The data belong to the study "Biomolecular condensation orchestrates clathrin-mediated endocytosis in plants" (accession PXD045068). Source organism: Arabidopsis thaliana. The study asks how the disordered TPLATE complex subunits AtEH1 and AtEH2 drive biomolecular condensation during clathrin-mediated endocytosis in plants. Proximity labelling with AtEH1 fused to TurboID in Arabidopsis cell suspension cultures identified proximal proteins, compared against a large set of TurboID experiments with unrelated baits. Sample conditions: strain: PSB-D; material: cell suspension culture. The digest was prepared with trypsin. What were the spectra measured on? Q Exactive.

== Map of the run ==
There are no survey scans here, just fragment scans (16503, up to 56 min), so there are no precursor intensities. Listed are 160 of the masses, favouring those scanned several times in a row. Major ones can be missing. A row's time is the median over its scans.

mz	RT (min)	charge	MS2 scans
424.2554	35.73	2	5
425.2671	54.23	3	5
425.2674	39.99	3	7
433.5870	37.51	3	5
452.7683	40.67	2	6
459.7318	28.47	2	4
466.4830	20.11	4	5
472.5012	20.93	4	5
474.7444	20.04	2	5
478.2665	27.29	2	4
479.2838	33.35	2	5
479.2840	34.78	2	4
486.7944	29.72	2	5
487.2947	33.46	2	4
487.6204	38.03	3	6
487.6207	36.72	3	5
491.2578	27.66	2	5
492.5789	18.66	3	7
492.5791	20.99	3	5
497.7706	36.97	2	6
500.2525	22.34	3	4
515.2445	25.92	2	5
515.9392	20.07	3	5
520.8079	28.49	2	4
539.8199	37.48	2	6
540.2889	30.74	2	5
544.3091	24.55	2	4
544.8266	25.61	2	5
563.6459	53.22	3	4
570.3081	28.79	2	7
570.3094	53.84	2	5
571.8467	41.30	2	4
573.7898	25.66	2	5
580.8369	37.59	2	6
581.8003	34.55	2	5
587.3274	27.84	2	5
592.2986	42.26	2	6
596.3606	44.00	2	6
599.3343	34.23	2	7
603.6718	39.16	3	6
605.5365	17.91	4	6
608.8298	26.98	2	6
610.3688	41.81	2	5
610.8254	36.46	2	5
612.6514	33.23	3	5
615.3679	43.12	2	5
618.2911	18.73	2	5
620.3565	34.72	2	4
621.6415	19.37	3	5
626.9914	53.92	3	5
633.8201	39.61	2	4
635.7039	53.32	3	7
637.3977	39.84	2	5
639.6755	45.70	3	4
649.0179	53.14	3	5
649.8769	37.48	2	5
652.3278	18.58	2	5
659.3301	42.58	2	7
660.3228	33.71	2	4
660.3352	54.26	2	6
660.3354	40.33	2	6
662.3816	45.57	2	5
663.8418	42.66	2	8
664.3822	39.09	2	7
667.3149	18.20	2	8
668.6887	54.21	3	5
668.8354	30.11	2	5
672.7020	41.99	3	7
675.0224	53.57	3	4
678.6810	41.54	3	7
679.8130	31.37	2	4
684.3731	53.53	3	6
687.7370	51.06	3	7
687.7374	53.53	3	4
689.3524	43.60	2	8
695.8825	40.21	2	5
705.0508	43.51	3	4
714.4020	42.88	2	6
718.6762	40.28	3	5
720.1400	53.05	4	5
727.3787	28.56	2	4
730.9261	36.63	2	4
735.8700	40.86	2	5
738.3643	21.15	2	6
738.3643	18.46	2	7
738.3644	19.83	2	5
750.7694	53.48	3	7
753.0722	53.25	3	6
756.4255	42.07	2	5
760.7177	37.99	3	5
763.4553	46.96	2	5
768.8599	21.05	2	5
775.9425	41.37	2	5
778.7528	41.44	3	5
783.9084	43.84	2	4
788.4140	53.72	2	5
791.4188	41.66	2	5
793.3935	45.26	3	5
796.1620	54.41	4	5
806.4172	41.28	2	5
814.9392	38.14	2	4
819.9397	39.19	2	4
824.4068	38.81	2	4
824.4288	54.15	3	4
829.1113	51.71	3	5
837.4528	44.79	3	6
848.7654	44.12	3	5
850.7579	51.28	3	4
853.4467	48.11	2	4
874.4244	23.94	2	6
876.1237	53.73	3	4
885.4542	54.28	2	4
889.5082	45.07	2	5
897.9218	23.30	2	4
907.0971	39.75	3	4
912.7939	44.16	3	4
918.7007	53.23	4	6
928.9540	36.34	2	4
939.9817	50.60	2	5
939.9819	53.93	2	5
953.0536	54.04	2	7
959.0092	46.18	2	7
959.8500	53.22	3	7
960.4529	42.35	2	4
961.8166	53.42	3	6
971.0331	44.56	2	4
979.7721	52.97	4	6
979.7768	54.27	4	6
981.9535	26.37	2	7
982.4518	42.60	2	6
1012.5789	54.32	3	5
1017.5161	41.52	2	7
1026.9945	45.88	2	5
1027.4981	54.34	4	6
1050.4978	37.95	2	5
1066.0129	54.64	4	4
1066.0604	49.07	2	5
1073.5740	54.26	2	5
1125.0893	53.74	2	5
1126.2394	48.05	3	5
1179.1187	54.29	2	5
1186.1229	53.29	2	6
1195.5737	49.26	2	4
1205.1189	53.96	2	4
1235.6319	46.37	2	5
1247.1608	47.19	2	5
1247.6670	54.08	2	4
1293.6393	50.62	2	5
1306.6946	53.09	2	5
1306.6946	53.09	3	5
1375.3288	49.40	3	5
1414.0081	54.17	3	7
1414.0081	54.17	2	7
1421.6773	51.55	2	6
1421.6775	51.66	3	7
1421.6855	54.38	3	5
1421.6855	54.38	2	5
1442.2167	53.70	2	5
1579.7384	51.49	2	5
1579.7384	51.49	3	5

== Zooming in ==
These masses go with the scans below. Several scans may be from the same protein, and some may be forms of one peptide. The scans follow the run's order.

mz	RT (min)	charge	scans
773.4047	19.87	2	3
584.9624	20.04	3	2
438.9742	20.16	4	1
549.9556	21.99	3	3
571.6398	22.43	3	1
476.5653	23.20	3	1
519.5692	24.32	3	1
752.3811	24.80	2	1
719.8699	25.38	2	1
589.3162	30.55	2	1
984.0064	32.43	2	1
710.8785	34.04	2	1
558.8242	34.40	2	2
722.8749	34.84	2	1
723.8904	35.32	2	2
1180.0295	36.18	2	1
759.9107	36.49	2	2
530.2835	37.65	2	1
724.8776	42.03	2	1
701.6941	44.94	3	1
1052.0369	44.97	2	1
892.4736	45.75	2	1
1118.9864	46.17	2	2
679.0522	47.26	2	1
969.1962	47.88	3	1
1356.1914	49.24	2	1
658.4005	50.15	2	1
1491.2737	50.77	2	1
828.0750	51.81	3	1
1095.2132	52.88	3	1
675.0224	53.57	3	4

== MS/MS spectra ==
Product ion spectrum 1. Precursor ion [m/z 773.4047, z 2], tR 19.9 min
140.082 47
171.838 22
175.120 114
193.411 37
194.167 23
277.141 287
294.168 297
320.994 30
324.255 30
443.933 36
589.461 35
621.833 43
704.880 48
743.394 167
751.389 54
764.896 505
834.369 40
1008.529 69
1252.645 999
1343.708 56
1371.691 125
Assigned peaks:
y1 175.120
y9 1008.529
y11 1252.645
y12²⁺ 704.880
b2 294.168
b11²⁺ 621.833
b12 1371.691
b2-NH3 277.141
a12 1343.708
p-NH3²⁺ 764.896
Candidate: HRPFPVTHQAAER, fairly high
Protein: Two-on-two hemoglobin-3 (GLB3, Q67XG0)

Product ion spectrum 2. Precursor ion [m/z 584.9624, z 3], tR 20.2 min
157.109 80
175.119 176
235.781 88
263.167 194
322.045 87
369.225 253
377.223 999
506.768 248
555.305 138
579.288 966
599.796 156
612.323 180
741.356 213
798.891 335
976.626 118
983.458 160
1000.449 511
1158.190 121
Assigned peaks:
y1 175.119
y3 369.225
y4²⁺ 263.167
y6²⁺ 377.223
y9²⁺ 506.768
y11²⁺ 599.796
y16²⁺ 798.891
b6 555.305
b7 612.323
b11 1000.449
y1-H2O 157.109
p-NH3³⁺ 579.288
Candidate: RGGVANGESGDVERPPR, high
Protein: RGG repeats nuclear RNA binding protein C (RGGC, Q9LVT8)

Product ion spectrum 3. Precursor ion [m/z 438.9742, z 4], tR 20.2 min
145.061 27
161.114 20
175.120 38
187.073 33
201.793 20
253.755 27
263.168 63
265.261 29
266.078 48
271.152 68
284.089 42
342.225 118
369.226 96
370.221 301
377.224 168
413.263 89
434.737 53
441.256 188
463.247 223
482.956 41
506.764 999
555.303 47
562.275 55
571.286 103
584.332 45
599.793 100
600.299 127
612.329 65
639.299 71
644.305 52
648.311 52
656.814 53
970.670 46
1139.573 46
The same neutral mass as scan 2, in a different charge state and at about the same time. Shared peaks include scan 2's b6, b7, y1, y3, y4²⁺, y6²⁺, y9²⁺ and y11²⁺.
Assigned peaks:
y1 175.120
y3 369.226
y4²⁺ 263.168
y6²⁺ 377.224
y7²⁺ 434.737
y8²⁺ 463.247
y9²⁺ 506.764
y10²⁺ 571.286
y11²⁺ 599.793
y12²⁺ 656.814
b3 271.152
b4 370.221
b5 441.256
b6 555.303
b7 612.329
y10-H2O²⁺ 562.275
y12-NH3²⁺ 648.311
a4 342.225
a5 413.263
a7 584.332
int. SG 145.061
int. GE 187.073
y11²⁺ M+1 600.299
Candidate: RGGVANGESGDVERPPR, high
Protein: RGG repeats nuclear RNA binding protein C (RGGC, Q9LVT8)

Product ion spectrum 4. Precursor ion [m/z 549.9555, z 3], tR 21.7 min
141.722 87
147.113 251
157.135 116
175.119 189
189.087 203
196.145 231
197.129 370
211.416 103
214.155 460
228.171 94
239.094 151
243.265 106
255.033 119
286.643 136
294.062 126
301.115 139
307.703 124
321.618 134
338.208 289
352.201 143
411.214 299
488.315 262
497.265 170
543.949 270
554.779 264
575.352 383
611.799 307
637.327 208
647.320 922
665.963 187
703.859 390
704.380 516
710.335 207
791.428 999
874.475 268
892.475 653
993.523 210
Assigned peaks:
y1 147.113
y5 488.315
y6 575.352
y8 791.428
y9 892.475
y10 993.523
y10²⁺ 497.265
y11²⁺ 554.779
y12²⁺ 611.799
y13²⁺ 647.320
y14²⁺ 703.859
b3-NH3 338.208
b6-H2O 637.327
a2 214.155
p-H2O³⁺ 543.949
int. TS 189.087
int. VK 228.171
int. AND 301.115
Candidate: QILANDTTSESGGVKK, high
Protein: hypothetical protein (AT9943_LOCUS21765, A0A7G2FJE9)

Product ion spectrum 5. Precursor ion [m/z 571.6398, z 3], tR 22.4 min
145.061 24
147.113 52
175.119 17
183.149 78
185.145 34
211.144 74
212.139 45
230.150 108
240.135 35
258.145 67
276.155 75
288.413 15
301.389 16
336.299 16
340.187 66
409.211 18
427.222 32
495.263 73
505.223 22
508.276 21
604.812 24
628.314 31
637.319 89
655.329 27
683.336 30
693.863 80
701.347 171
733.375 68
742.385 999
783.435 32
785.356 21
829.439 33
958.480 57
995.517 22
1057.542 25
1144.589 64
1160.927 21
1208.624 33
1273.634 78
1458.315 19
Assigned peaks:
y1 147.113
y2 276.155
y4 505.223
y6 701.347
y7 829.439
y8 958.480
y9 1057.542
y10 1144.589
y11 1273.634
y11²⁺ 637.319
y12²⁺ 693.863
y13²⁺ 742.385
y13³⁺ 495.263
b2 230.150
y2-H2O 258.145
y6-H2O 683.336
y11-H2O²⁺ 628.314
y13-H2O²⁺ 733.375
b2-H2O 212.139
int. PL-CO 183.149
int. PL 211.144
int. PLE 340.187
int. PLES 427.222
int. PLESVE 655.329
Candidate: TKPLESVEKPVNDEK, high
Protein: T23J18.15 (Q9LPY6)

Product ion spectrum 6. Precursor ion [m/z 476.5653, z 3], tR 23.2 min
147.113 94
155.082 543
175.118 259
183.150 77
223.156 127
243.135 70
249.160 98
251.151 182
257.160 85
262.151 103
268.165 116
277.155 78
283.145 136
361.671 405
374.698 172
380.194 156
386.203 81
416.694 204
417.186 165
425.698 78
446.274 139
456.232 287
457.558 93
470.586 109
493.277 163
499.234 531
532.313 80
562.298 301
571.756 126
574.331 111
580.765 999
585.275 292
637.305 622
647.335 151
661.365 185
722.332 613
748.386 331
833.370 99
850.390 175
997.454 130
Assigned peaks:
y1 175.118
y2 262.151
y4 456.232
y5 585.275
y6 722.332
y6²⁺ 361.671
y7 850.390
y7²⁺ 425.698
y8 997.454
y8²⁺ 499.234
y9²⁺ 580.765
y10²⁺ 637.305
y11³⁺ 457.558
b2 155.082
b3 268.165
y7-NH3 833.370
y7-H2O²⁺ 416.694
y7-NH3²⁺ 417.186
y9-H2O²⁺ 571.756
int. LY-CO 249.160
int. LY 277.155
Candidate: GPLYFQHEGHSR, high
Protein: UFSP1/2/DUB catalytic domain-containing protein (At5g24680, A0A654G3S7)
Looks chimeric with: HLEISVTDKEQK [z=3] - y1 147.113, b2 251.151, b3 380.194, b4 493.277, y5 647.335, y6 748.386

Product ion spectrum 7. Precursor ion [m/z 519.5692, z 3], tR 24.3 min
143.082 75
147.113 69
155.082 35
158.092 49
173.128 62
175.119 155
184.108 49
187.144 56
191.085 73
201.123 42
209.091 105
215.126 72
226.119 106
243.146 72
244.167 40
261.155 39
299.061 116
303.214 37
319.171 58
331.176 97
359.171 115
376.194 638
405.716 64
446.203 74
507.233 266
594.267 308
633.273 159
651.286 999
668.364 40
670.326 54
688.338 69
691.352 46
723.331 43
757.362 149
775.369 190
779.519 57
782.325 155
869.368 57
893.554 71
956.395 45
Assigned peaks:
y1 175.119
y3 319.171
y4 376.194
y5 507.233
y6 594.267
y7 651.286
y8 782.325
y9 869.368
y10 956.395
b2 243.146
b7 688.338
b8 775.369
y1-NH3 158.092
y4-NH3 359.171
y7-H2O 633.273
b2-NH3 226.119
b7-H2O 670.326
b8-H2O 757.362
int. PG 155.082
int. PGGFS 446.203
Candidate: NKPGGFSSMGSMGSGR, high
Protein: Coatomer subunit delta (At5g05010, Q93Y22)

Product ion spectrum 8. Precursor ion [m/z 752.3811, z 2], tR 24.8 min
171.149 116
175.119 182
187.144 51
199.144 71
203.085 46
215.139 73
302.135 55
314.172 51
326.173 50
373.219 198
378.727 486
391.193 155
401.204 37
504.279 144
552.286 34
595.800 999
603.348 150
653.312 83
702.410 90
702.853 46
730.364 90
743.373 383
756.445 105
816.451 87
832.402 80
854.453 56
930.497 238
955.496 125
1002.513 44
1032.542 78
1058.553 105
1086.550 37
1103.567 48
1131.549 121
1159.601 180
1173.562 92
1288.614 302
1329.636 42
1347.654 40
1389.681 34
Assigned peaks:
y1 175.119
y3 373.219
y6 756.445
y6²⁺ 378.727
y9 1103.567
y9²⁺ 552.286
y10²⁺ 595.800
y11²⁺ 653.312
y12²⁺ 702.853
b2 199.144
b3 314.172
b4 401.204
b10 1131.549
b12 1329.636
y7-NH3 854.453
y8-NH3 955.496
y9-NH3 1086.550
y10-NH3 1173.562
y11-NH3 1288.614
a2 171.149
p-H2O²⁺ 743.373
int. VDS 302.135
Candidate: VVDSMTDNLRPTR, high
Protein: Pyruvate kinase (At2g36580, Q9SJQ0)

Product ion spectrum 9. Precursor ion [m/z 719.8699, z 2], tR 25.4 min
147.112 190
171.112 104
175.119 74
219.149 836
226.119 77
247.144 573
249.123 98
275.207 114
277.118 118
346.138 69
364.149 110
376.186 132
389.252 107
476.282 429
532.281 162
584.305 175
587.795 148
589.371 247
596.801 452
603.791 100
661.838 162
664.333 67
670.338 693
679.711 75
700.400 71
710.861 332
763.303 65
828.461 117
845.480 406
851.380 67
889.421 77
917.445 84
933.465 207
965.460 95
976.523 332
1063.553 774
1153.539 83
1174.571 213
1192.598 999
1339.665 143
Assigned peaks:
y1 147.112
y2 275.207
y3 389.252
y4 476.282
y5 589.371
y7 845.480
y8 976.523
y9 1063.553
y9²⁺ 532.281
y10 1192.598
y10²⁺ 596.801
y11 1339.665
y11²⁺ 670.338
b2 247.144
b3 376.186
y6-NH3 700.400
y7-NH3 828.461
y10-H2O²⁺ 587.795
a2 219.149
p-H2O²⁺ 710.861
int. FE-CO 249.123
int. FE 277.118
int. FES-H2O 346.138
int. FES 364.149
Candidate: VFESMQQLSNKK, high
Protein: RGG repeats nuclear RNA binding protein C (RGGC, Q9LVT8) (or a close relative)

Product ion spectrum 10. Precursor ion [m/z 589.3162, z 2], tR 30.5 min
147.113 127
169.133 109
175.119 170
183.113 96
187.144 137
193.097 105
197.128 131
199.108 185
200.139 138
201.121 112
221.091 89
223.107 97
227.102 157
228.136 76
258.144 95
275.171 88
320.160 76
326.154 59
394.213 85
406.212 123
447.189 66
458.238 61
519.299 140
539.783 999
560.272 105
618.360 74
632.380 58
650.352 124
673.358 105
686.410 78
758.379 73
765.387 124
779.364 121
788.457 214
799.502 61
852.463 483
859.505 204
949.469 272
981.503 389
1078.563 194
Assigned peaks:
y1 147.113
y2 275.171
y3 406.212
y4 519.299
y5 632.380
y7 852.463
y8 981.503
y9 1078.563
y9²⁺ 539.783
b2 197.128
y2-NH3 258.144
a2 169.133
int. GY-CO 193.097
int. PE-CO 199.108
int. GY 221.091
int. PE 227.102
int. PEGY 447.189
int. PEGYI 560.272
int. PEGYIL 673.358
Candidate: VPEGYILMQK, high
Protein: hypothetical protein (AT9943_LOCUS21765, A0A7G2FJE9)

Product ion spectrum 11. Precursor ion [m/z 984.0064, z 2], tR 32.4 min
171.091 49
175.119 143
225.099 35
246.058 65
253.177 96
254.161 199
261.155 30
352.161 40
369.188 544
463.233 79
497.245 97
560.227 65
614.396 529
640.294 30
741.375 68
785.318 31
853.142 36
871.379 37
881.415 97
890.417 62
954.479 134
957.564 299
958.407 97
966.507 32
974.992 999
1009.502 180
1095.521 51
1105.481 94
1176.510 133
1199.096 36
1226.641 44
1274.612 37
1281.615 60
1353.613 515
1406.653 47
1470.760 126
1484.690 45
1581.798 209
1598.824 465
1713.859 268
Assigned peaks:
y1 175.119
y6 614.396
y13 1226.641
y15 1470.760
y16 1598.824
y17 1713.859
b2 254.161
b3 369.188
b4 497.245
b6 741.375
b13 1353.613
y16-NH3 1581.798
b3-NH3 352.161
p-H2O²⁺ 974.992
Candidate: RPDQPFPTGQGGDGVGLLR, fairly high
Protein: Coatomer subunit delta (At5g05010, Q93Y22)
Looks chimeric with: STQNETQAFSNMYAMNK [z=2] - y2 261.155, y4 463.233, b5 560.227, y7 871.379, y8 958.407, y9 1105.481, y10 1176.510

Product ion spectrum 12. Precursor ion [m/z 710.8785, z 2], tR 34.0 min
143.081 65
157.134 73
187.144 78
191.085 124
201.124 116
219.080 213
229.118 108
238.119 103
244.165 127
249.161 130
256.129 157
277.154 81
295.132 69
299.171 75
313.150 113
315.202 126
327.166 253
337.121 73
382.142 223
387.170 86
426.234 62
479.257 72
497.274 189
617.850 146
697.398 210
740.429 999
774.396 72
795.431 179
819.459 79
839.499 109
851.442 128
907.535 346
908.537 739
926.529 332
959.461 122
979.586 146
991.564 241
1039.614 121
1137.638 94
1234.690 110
Assigned peaks:
y2 244.165
y3 315.202
y8 740.429
y9 839.499
y10 926.529
y11 1039.614
b2 219.080
b3 382.142
a2 191.085
int. LS 201.124
int. YL-CO 249.161
int. YL 277.154
int. PGSA 313.150
int. PGSAI 426.234
int. PGSAIA 497.274
Candidate: SMYLSVPGSAIAPK, high
Protein: UFSP1/2/DUB catalytic domain-containing protein (At5g24680, A0A654G3S7)

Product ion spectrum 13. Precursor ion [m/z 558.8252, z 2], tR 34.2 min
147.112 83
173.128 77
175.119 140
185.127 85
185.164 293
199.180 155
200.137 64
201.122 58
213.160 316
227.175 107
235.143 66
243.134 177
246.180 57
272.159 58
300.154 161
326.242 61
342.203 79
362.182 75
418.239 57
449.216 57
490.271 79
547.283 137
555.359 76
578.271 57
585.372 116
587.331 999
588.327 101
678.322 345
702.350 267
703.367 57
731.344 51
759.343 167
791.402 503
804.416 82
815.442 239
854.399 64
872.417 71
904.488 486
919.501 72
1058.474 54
Assigned peaks:
y1 175.119
y4 418.239
y5 547.283
y6 678.322
y7 791.402
y8 904.488
b2 213.160
b3 326.242
a2 185.164
Candidate: VLLLMESGVR, high
Protein: hypothetical protein (AT9943_LOCUS21765, A0A7G2FJE9)

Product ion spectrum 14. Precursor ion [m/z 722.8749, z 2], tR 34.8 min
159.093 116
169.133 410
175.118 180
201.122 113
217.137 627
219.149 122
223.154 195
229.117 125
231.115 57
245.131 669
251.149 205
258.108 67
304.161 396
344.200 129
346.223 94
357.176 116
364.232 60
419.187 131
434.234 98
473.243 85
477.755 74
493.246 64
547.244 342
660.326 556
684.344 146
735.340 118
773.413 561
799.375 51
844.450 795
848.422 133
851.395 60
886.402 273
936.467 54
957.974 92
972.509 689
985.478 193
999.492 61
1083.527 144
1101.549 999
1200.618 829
Assigned peaks:
y1 175.118
y2 304.161
y3 419.187
y4 547.244
y5 660.326
y6 773.413
y7 844.450
y8 972.509
y9 1101.549
y10 1200.618
b2 245.131
b3 344.200
b4 473.243
y8-H2O²⁺ 477.755
a2 217.137
int. VE-CO 201.122
int. VE 229.117
int. MV 231.115
int. EQ 258.108
int. VEQ 357.176
Candidate: LMVEQALLQDER, high
Protein: hypothetical protein (AT9943_LOCUS19399, A0A7G2F951)

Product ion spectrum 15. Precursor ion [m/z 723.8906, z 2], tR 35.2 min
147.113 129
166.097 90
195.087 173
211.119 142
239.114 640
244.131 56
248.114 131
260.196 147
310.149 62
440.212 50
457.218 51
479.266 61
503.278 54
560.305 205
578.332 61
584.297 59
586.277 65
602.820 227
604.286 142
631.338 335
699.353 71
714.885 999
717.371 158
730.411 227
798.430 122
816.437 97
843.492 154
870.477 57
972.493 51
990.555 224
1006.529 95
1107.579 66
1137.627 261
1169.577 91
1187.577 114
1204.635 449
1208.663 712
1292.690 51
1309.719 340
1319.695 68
Assigned peaks:
y1 147.113
y2 260.196
y4 503.278
y5 560.305
y6 631.338
y7 730.411
y8 843.492
y9 990.555
y10 1137.627
y11 1208.663
y12 1309.719
b2 239.114
b3 310.149
b4 457.218
b5 604.286
b6 717.371
b7 816.437
b11 1187.577
y12-NH3 1292.690
b5-H2O 586.277
b6-H2O 699.353
b7-H2O 798.430
b11-H2O 1169.577
a2 211.119
p-H2O²⁺ 714.885
int. AFFL 479.266
Candidate: HTAFFLVAGNELK, high
Protein: Two-on-two hemoglobin-3 (GLB3, Q67XG0)

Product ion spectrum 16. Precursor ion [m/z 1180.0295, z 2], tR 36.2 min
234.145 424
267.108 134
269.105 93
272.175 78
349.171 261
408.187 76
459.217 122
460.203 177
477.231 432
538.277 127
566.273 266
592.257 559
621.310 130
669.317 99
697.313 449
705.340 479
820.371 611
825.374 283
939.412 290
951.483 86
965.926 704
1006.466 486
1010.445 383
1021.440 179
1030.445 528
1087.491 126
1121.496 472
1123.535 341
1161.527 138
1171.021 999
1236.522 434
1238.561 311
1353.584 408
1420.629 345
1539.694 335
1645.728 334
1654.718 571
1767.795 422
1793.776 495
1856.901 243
Assigned peaks:
y2 234.145
y3 349.171
y4 477.231
y5 592.257
y6 705.340
y7 820.371
y9 1006.466
y10 1121.496
y11 1236.522
y16 1793.776
y17²⁺ 965.926
y18²⁺ 1030.445
b4 566.273
b5 697.313
b6 825.374
b7 939.412
b8 1010.445
b9 1123.535
b10 1238.561
b11 1353.584
b13 1539.694
b14 1654.718
b15 1767.795
y4-H2O 459.217
y4-NH3 460.203
y15-NH3 1645.728
y18-H2O²⁺ 1021.440
a2 272.175
a4 538.277
a5 669.317
p-H2O²⁺ 1171.021
int. EH 267.108
int. HM 269.105
Candidate: WLEHMQNALDDSVDIDQDSK, high
Protein: Two-on-two hemoglobin-3 (GLB3, Q67XG0)

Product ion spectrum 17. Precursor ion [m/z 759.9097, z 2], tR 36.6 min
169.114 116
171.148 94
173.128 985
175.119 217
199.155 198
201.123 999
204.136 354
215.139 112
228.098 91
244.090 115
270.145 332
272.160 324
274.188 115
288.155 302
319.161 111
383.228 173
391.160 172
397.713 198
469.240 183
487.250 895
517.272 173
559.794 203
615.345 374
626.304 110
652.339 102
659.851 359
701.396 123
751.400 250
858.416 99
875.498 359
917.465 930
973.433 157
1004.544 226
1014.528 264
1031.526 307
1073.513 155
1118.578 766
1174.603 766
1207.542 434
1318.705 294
Assigned peaks:
y2 204.136
y3 319.161
y5 487.250
y6 615.345
y8 875.498
y9 1004.544
y10 1118.578
y10²⁺ 559.794
y12 1318.705
y12²⁺ 659.851
b2 201.123
b3 288.155
y5-H2O 469.240
b3-H2O 270.145
b4-H2O 383.228
a2 173.128
p-NH3²⁺ 751.400
int. NE 244.090
int. NEF 391.160
Candidate: SLSINEFLKPADGK, high
Protein: RGG repeats nuclear RNA binding protein C (RGGC, Q9LVT8) (or a close relative)

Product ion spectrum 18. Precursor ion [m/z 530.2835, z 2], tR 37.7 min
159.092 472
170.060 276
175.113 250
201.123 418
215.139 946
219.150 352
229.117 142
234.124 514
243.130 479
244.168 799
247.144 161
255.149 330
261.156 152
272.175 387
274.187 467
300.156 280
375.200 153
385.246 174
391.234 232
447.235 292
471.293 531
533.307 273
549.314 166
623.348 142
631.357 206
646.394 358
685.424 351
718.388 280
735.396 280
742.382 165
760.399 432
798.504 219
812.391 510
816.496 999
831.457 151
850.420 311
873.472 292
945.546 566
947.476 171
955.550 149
Assigned peaks:
y2 261.156
y3 447.235
y5 631.357
y6 760.399
y6-H2O 742.382
a2 272.175
W immonium 159.092
Candidate: WLELAWNK, fairly high
Protein: UFSP1/2/DUB catalytic domain-containing protein (At5g24680, A0A654G3S7)
Looks chimeric with: IPDWFLNR [z=2] - y4 549.314, y5 735.396, y6 850.420, y7 947.476

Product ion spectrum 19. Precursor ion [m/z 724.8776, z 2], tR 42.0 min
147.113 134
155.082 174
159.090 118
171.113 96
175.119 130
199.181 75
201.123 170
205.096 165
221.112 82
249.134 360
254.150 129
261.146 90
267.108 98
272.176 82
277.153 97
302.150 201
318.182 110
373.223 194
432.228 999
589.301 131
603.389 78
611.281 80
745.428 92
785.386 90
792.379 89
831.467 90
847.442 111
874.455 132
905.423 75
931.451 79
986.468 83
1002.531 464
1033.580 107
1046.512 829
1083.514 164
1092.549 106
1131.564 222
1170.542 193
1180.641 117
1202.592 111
Assigned peaks:
y1 147.113
y4 432.228
y7 745.428
y10 1002.531
y11 1131.564
b2 205.096
b3 318.182
Candidate: FGLEGAESLIPGMK, high
Protein: a variant or close relative of 2-oxoglutarate dehydrogenase, mitochondrial (At3g55410, F4IWV2)

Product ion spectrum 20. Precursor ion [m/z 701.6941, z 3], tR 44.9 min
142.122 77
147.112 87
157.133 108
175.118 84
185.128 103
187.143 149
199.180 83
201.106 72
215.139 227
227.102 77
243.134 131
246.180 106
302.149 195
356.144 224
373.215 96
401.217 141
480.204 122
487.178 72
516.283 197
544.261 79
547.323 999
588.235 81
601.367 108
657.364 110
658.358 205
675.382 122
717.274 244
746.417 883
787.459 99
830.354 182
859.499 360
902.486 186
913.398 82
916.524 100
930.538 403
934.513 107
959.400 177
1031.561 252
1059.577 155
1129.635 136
Assigned peaks:
y1 147.112
y2 246.180
y5 547.323
y6 675.382
y7 746.417
y8 859.499
y9 930.538
y10 1059.577
b2 215.139
y6-NH3 658.358
b8-H2O 913.398
a2 187.143
int. AI-CO 157.133
int. AI 185.128
int. PE 227.102
int. EL 243.134
int. PGF 302.149
int. PEE 356.144
int. PGFV 401.217
int. PEEMT 588.235
int. PEEMTE 717.274
Candidate: LTPEEMTELEAIAQPGFVK, high
Protein: Probable aldo-keto reductase 4 (At1g60710, Q93ZN2)

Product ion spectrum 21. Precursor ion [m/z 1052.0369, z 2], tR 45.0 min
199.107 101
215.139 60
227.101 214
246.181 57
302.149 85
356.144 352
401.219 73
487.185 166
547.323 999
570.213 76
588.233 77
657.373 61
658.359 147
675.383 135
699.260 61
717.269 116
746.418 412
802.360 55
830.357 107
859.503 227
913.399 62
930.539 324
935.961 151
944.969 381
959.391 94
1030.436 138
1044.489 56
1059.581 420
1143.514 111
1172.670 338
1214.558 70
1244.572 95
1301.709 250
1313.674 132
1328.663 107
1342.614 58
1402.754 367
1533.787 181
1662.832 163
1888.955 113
Same neutral mass as scan 20, in a different charge state and at about the same time. Shared peaks include that scan's b2, y2, y5, y6, y7, y8, y9 and y10.
Assigned peaks:
y2 246.181
y5 547.323
y6 675.383
y7 746.418
y8 859.503
y9 930.539
y10 1059.581
y11 1172.670
y12 1301.709
y13 1402.754
y14 1533.787
y15 1662.832
y17²⁺ 944.969
b2 215.139
b7 802.360
b9 1044.489
b11 1244.572
y6-NH3 658.359
y17-H2O²⁺ 935.961
b8-H2O 913.399
int. TP 199.107
int. PE 227.101
int. PGF 302.149
int. PEE 356.144
int. PGFV 401.219
int. PEEM 487.185
int. PEEMT 588.233
Candidate: LTPEEMTELEAIAQPGFVK, high
Protein: Probable aldo-keto reductase 4 (At1g60710, Q93ZN2)

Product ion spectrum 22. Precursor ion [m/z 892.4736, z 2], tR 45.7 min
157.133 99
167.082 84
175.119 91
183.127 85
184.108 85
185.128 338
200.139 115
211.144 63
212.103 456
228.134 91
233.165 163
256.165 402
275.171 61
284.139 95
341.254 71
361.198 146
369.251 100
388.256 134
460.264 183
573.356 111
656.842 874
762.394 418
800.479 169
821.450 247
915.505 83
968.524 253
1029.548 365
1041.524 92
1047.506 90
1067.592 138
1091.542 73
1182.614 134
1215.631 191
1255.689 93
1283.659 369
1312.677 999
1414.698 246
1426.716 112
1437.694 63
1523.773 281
Assigned peaks:
y1 175.119
y2 361.198
y3 460.264
y4 573.356
y6 800.479
y7 915.505
y8 1029.548
y9 1215.631
y10 1312.677
y10²⁺ 656.842
y11 1426.716
y12 1523.773
y12²⁺ 762.394
a2 233.165
int. PN-CO 184.108
int. NL-CO 200.139
int. LP 211.144
int. PN 212.103
int. NL 228.134
int. PW 284.139
Candidate: FLPNPWNDNLIVWR, fairly high
Protein: Signal peptide peptidase (SPP, O81062)
Looks chimeric with: ALALMTDVFGNYVIQK [z=2] - b2 185.128, b3 256.165, y2 275.171, b4 369.251, y3 388.256, y7 821.450, y8 968.524, y9 1067.592, y10 1182.614, y11 1283.659, y12 1414.698

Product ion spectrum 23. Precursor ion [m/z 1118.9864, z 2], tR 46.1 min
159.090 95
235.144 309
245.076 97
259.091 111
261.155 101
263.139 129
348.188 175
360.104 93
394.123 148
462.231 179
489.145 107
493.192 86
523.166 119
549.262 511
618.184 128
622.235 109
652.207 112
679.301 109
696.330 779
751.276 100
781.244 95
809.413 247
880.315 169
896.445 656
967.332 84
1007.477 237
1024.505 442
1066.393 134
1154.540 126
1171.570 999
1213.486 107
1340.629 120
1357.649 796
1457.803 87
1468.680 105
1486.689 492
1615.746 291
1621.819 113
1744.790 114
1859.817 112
Assigned peaks:
y2 261.155
y3 348.188
y4 462.231
y5 549.262
y6 696.330
y7 809.413
y8 896.445
y9 1024.505
y10 1171.570
y11 1357.649
y12 1486.689
y13 1615.746
y14 1744.790
y15 1859.817
b2 263.139
b4 493.192
b5 622.235
b6 751.276
b7 880.315
b8 1066.393
y6-NH3 679.301
y9-NH3 1007.477
y10-NH3 1154.540
y11-NH3 1340.629
y12-H2O 1468.680
a2 235.144
int. DE 245.076
int. EE 259.091
int. DDE 360.104
int. YDD 394.123
int. DDEE 489.145
int. YDDE 523.166
W immonium 159.090
Candidate: VYDDEEEWFQSIFSNSNK, high
Protein: Two-on-two hemoglobin-3 (GLB3, Q67XG0)

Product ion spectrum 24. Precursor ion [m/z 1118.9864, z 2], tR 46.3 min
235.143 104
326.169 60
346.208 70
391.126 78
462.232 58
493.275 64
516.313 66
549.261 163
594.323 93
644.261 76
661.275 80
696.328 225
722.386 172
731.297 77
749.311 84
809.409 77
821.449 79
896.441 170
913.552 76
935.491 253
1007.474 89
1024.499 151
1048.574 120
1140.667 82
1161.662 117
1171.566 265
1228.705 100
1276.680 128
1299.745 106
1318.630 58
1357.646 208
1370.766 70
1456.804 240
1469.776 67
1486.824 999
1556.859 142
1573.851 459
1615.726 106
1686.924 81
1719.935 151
Same precursor as scan 23 and at about the same time. Recurring here: scan 23's y5, y6, y7, y8, y9, y10, y11 and y13.
Assigned peaks:
y4 462.232
y5 549.261
y6 696.328
y7 809.409
y8 896.441
y9 1024.499
y10 1171.566
y11 1357.646
y13 1615.726
y9-NH3 1007.474
a2 235.143
Candidate: VYDDEEEWFQSIFSNSNK, high
Protein: Two-on-two hemoglobin-3 (GLB3, Q67XG0)
Looks chimeric with: ASMGSDLSPLDLINVQTFAQK [z=2] - y3 346.208, y4 493.275, y5 594.323, b8 749.311, y7 821.449, y8 935.491, y9 1048.574, y10 1161.662, y11 1276.680, y13 1486.824, y14 1573.851, y15 1686.924

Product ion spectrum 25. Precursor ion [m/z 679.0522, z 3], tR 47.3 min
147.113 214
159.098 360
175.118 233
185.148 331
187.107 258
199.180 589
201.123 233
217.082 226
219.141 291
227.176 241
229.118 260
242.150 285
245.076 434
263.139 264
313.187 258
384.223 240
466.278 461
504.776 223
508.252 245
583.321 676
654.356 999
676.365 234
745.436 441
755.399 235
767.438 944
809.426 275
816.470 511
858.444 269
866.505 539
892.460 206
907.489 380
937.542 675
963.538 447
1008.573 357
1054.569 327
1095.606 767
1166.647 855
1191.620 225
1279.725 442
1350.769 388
Assigned peaks: no ion series assigned
Candidate: none found

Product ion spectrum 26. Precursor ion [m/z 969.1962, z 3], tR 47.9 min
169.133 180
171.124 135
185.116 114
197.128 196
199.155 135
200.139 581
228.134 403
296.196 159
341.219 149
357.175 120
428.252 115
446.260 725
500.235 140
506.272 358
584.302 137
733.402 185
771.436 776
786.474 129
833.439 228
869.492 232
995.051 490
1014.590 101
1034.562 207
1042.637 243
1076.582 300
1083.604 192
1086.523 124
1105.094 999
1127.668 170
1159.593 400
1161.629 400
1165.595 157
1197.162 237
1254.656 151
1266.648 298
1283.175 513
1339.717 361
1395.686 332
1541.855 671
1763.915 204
Assigned peaks:
y4 446.260
y8 786.474
y10 1014.590
y11 1127.668
y19²⁺ 995.051
y20²⁺ 1076.582
y21²⁺ 1105.094
y22²⁺ 1161.629
y23²⁺ 1197.162
y24²⁺ 1254.656
y25²⁺ 1283.175
y26²⁺ 1339.717
b2 228.134
b3 341.219
b6 584.302
y4-H2O 428.252
a2 200.139
int. VP-CO 169.133
int. VP 197.128
int. LGDA 357.175
Candidate: NILGDALGYGPQLSEHIILDAGLVPTTK, fairly high
Protein: hypothetical protein (AT9943_LOCUS21765, A0A7G2FJE9)
Looks chimeric with: GLGSLLETMSLTGAVPSFR [z=2] - y4 506.272, y7 733.402, y10 1034.562, y11 1165.595, y12 1266.648, y13 1395.686

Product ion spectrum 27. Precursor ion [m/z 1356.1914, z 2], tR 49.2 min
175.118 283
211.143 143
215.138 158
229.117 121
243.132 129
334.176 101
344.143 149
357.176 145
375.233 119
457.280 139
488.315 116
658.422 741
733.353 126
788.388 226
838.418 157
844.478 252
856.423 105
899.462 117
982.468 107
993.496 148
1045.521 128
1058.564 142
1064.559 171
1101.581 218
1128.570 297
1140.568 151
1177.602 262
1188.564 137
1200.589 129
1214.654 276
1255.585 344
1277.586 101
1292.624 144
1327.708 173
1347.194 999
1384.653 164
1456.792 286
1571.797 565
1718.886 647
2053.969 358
Assigned peaks:
y1 175.118
y3 375.233
y4 488.315
y6 658.422
y8 844.478
y10 1101.581
y11 1214.654
y13 1456.792
y14 1571.797
y15 1718.886
y20²⁺ 1128.570
b2 243.132
b3 357.176
b8 856.423
b9 993.496
b10 1140.568
b11 1255.585
b18 2053.969
b8-H2O 838.418
a2 215.138
p-H2O²⁺ 1347.194
int. VE 229.117
Candidate: IENVEGLTHFDEILQEADGIILSR, high
Protein: a variant or close relative of Pyruvate kinase (At2g36580, Q9SJQ0)

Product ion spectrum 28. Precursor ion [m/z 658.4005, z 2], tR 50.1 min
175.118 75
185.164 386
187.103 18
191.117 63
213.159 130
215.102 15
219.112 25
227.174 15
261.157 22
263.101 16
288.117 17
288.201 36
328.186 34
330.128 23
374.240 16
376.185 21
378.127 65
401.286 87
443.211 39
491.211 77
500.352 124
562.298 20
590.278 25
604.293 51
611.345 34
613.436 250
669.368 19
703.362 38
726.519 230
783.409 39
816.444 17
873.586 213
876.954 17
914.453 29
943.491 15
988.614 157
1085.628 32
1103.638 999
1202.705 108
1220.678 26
Assigned peaks:
y1 175.118
y2 288.201
y3 401.286
y4 500.352
y5 613.436
y6 726.519
y7 873.586
y8 988.614
y9 1103.638
y10 1202.705
b2 213.159
b3 328.186
b4 443.211
b5 590.278
b6 703.362
b7 816.444
y9-H2O 1085.628
a2 185.164
int. VD 215.102
int. LL 227.174
int. FL 261.157
int. DF 263.101
int. VDD 330.128
int. FLL 374.240
int. DFL 376.185
int. DDF 378.127
int. DDFL 491.211
Candidate: LVDDFLLVLLR, high
Protein: Uncharacterized protein (C24_LOCUS15019, A0A5S9XIU0)

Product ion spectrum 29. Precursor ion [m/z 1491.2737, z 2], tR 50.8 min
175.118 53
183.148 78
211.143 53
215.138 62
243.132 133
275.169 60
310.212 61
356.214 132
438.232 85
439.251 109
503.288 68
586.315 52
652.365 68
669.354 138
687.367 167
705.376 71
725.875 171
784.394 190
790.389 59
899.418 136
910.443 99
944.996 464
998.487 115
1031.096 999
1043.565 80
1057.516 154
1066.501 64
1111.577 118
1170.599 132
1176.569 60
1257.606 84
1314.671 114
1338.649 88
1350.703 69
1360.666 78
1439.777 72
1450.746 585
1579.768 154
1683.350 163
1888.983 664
Assigned peaks: no ion series assigned
Candidate: no peptide assigned

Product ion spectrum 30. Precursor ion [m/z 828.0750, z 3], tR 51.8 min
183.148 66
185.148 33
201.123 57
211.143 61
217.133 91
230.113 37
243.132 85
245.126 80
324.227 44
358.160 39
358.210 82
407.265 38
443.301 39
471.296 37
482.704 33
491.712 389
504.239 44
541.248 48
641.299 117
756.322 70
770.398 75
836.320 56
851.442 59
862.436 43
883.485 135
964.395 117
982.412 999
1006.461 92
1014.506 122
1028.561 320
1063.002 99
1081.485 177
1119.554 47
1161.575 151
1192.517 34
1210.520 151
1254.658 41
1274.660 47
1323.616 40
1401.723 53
Assigned peaks:
y4 504.239
y5 641.299
y6 756.322
y8 982.412
y8²⁺ 491.712
y9 1081.485
y9²⁺ 541.248
y10 1210.520
y11 1323.616
y17²⁺ 1006.461
y18²⁺ 1063.002
y19²⁺ 1119.554
b2 245.126
b3 358.210
b4 471.296
b9 1028.561
b12 1401.723
y8-H2O²⁺ 482.704
y10-H2O 1192.517
a2 217.133
a4 443.301
int. PI-CO 183.148
int. IS 201.123
int. PI 211.143
int. LE 243.132
int. PII 324.227
int. LED 358.160
Candidate: FPIISILEDMLEVPEDHNNEK, high
Protein: 17.6 kDa class II heat shock protein (HSP17.6, P29830)

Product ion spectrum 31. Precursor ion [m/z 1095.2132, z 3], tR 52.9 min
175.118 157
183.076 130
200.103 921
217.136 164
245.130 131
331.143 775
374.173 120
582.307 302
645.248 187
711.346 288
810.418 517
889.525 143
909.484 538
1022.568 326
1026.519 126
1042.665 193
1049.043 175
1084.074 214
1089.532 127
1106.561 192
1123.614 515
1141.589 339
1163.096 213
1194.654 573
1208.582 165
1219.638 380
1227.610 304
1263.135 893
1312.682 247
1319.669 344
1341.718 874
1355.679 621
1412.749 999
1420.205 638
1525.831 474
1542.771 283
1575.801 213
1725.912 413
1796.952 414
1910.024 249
Assigned peaks:
y1 175.118
y5 582.307
y6 711.346
y7 810.418
y8 909.484
y9 1022.568
y10 1123.614
y11 1194.654
y12 1341.718
y13 1412.749
y14 1525.831
y16 1725.912
y17 1796.952
y18 1910.024
y20²⁺ 1084.074
y21²⁺ 1141.589
y23²⁺ 1219.638
y25²⁺ 1312.682
y29²⁺ 1542.771
b2 200.103
b3 331.143
b2-NH3 183.076
p-NH3³⁺ 1089.532
int. MI-CO 217.136
int. MI 245.130
int. MIE 374.173
Candidate: AQMIESGEGVDWALAEALAFATLVVEGNHVR, high
Protein: 2-oxoglutarate dehydrogenase, mitochondrial (At3g55410, F4IWV2)

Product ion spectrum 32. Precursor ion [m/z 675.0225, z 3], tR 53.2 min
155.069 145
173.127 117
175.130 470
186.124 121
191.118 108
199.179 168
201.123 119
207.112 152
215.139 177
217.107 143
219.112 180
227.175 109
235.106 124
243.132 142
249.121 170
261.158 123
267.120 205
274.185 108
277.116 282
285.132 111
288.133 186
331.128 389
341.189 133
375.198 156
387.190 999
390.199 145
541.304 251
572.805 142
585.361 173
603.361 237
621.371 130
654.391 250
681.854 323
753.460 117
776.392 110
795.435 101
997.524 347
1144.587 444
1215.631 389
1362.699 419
Assigned peaks:
y3 341.189
y5 541.304
y6 654.391
y7 753.460
y9 997.524
y10 1144.587
y10²⁺ 572.805
y11 1215.631
y12 1362.699
y12²⁺ 681.854
b3-H2O 288.133
int. FEL 390.199
Candidate: ASFELIFAFDEVISLGHK, fairly high
Protein: Coatomer subunit delta (At5g05010, Q93Y22)

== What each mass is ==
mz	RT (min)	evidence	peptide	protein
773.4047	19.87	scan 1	HRPFPVTHQAAER	GLB3
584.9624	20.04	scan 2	RGGVANGESGDVERPPR	RGGC
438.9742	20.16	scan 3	RGGVANGESGDVERPPR	RGGC
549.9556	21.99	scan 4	QILANDTTSESGGVKK	hypothetical protein (A0A7G2FJE9)
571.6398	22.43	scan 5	TKPLESVEKPVNDEK	T23J18.15 (Q9LPY6)
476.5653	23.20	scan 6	GPLYFQHEGHSR	UFSP1/2/DUB catalytic domain-containing protein (A0A654G3S7)
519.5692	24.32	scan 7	NKPGGFSSMGSMGSGR	At5g05010
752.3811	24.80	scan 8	VVDSMTDNLRPTR	Pyruvate kinase (Q9SJQ0)
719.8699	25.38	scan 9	VFESMQQLSNKK	RGGC (or a close relative)
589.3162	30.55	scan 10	VPEGYILMQK	hypothetical protein (A0A7G2FJE9)
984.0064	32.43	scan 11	RPDQPFPTGQGGDGVGLLR	At5g05010
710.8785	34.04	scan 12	SMYLSVPGSAIAPK	UFSP1/2/DUB catalytic domain-containing protein (A0A654G3S7)
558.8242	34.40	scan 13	VLLLMESGVR	hypothetical protein (A0A7G2FJE9)
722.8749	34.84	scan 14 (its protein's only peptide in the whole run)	LMVEQALLQDER	hypothetical protein (A0A7G2F951) (rests on one peptide)
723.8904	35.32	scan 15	HTAFFLVAGNELK	GLB3
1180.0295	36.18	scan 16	WLEHMQNALDDSVDIDQDSK	GLB3
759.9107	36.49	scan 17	SLSINEFLKPADGK	RGGC (or a close relative)
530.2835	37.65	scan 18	WLELAWNK	UFSP1/2/DUB catalytic domain-containing protein (A0A654G3S7)
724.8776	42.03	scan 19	FGLEGAESLIPGMK	a variant or close relative of 2-oxoglutarate dehydrogenase, mitochondrial (F4IWV2)
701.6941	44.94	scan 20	LTPEEMTELEAIAQPGFVK	At1g60710
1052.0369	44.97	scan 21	LTPEEMTELEAIAQPGFVK	At1g60710
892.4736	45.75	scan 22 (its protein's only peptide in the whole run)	FLPNPWNDNLIVWR	SPP (rests on one peptide)
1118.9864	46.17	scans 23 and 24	VYDDEEEWFQSIFSNSNK	GLB3
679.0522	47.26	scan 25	not assigned	-
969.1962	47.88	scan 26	NILGDALGYGPQLSEHIILDAGLVPTTK	hypothetical protein (A0A7G2FJE9)
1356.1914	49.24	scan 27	IENVEGLTHFDEILQEADGIILSR	a variant or close relative of Pyruvate kinase (Q9SJQ0)
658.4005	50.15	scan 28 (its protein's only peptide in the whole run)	LVDDFLLVLLR	Uncharacterized protein (A0A5S9XIU0) (rests on one peptide)
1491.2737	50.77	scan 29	not assigned	-
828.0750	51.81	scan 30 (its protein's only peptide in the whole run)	FPIISILEDMLEVPEDHNNEK	HSP17.6 (rests on one peptide)
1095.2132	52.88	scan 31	AQMIESGEGVDWALAEALAFATLVVEGNHVR	2-oxoglutarate dehydrogenase, mitochondrial (F4IWV2)
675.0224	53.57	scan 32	ASFELIFAFDEVISLGHK	At5g05010

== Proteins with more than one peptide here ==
- Scans 1, 15, 16, 23 and 24: 4 peptides of Two-on-two hemoglobin-3 (GLB3, Q67XG0). These scans cover residues 47-64, 98-130 and 139-151 of its 175 residues.
- Scans 2, 3, 9 and 17: 3 peptides of RGG repeats nuclear RNA binding protein C (RGGC, Q9LVT8). These scans cover residues 133-149, 261-272 and 299-312 of its 357 residues. 2 of the peptides could also come from a close relative.
- Scans 4, 10, 13 and 26: 4 peptides of hypothetical protein (AT9943_LOCUS21765, A0A7G2FJE9). These scans cover residues 56-65, 210-237 and 272-297 of its 1366 residues.
- Scans 6, 12 and 18: 3 peptides of UFSP1/2/DUB catalytic domain-containing protein (At5g24680, A0A654G3S7). These scans cover residues 169-176, 225-238 and 302-313 of its 399 residues.
- Scans 7, 11 and 32: 3 peptides of Coatomer subunit delta (At5g05010, Q93Y22). These scans cover residues 105-122, 174-189 and 359-377 of its 527 residues.
- Scans 8 and 27: 2 peptides of Pyruvate kinase (At2g36580, Q9SJQ0) or of its close relatives.
- Scans 19 and 31: 2 peptides of 2-oxoglutarate dehydrogenase, mitochondrial (At3g55410, F4IWV2) or of its close relatives.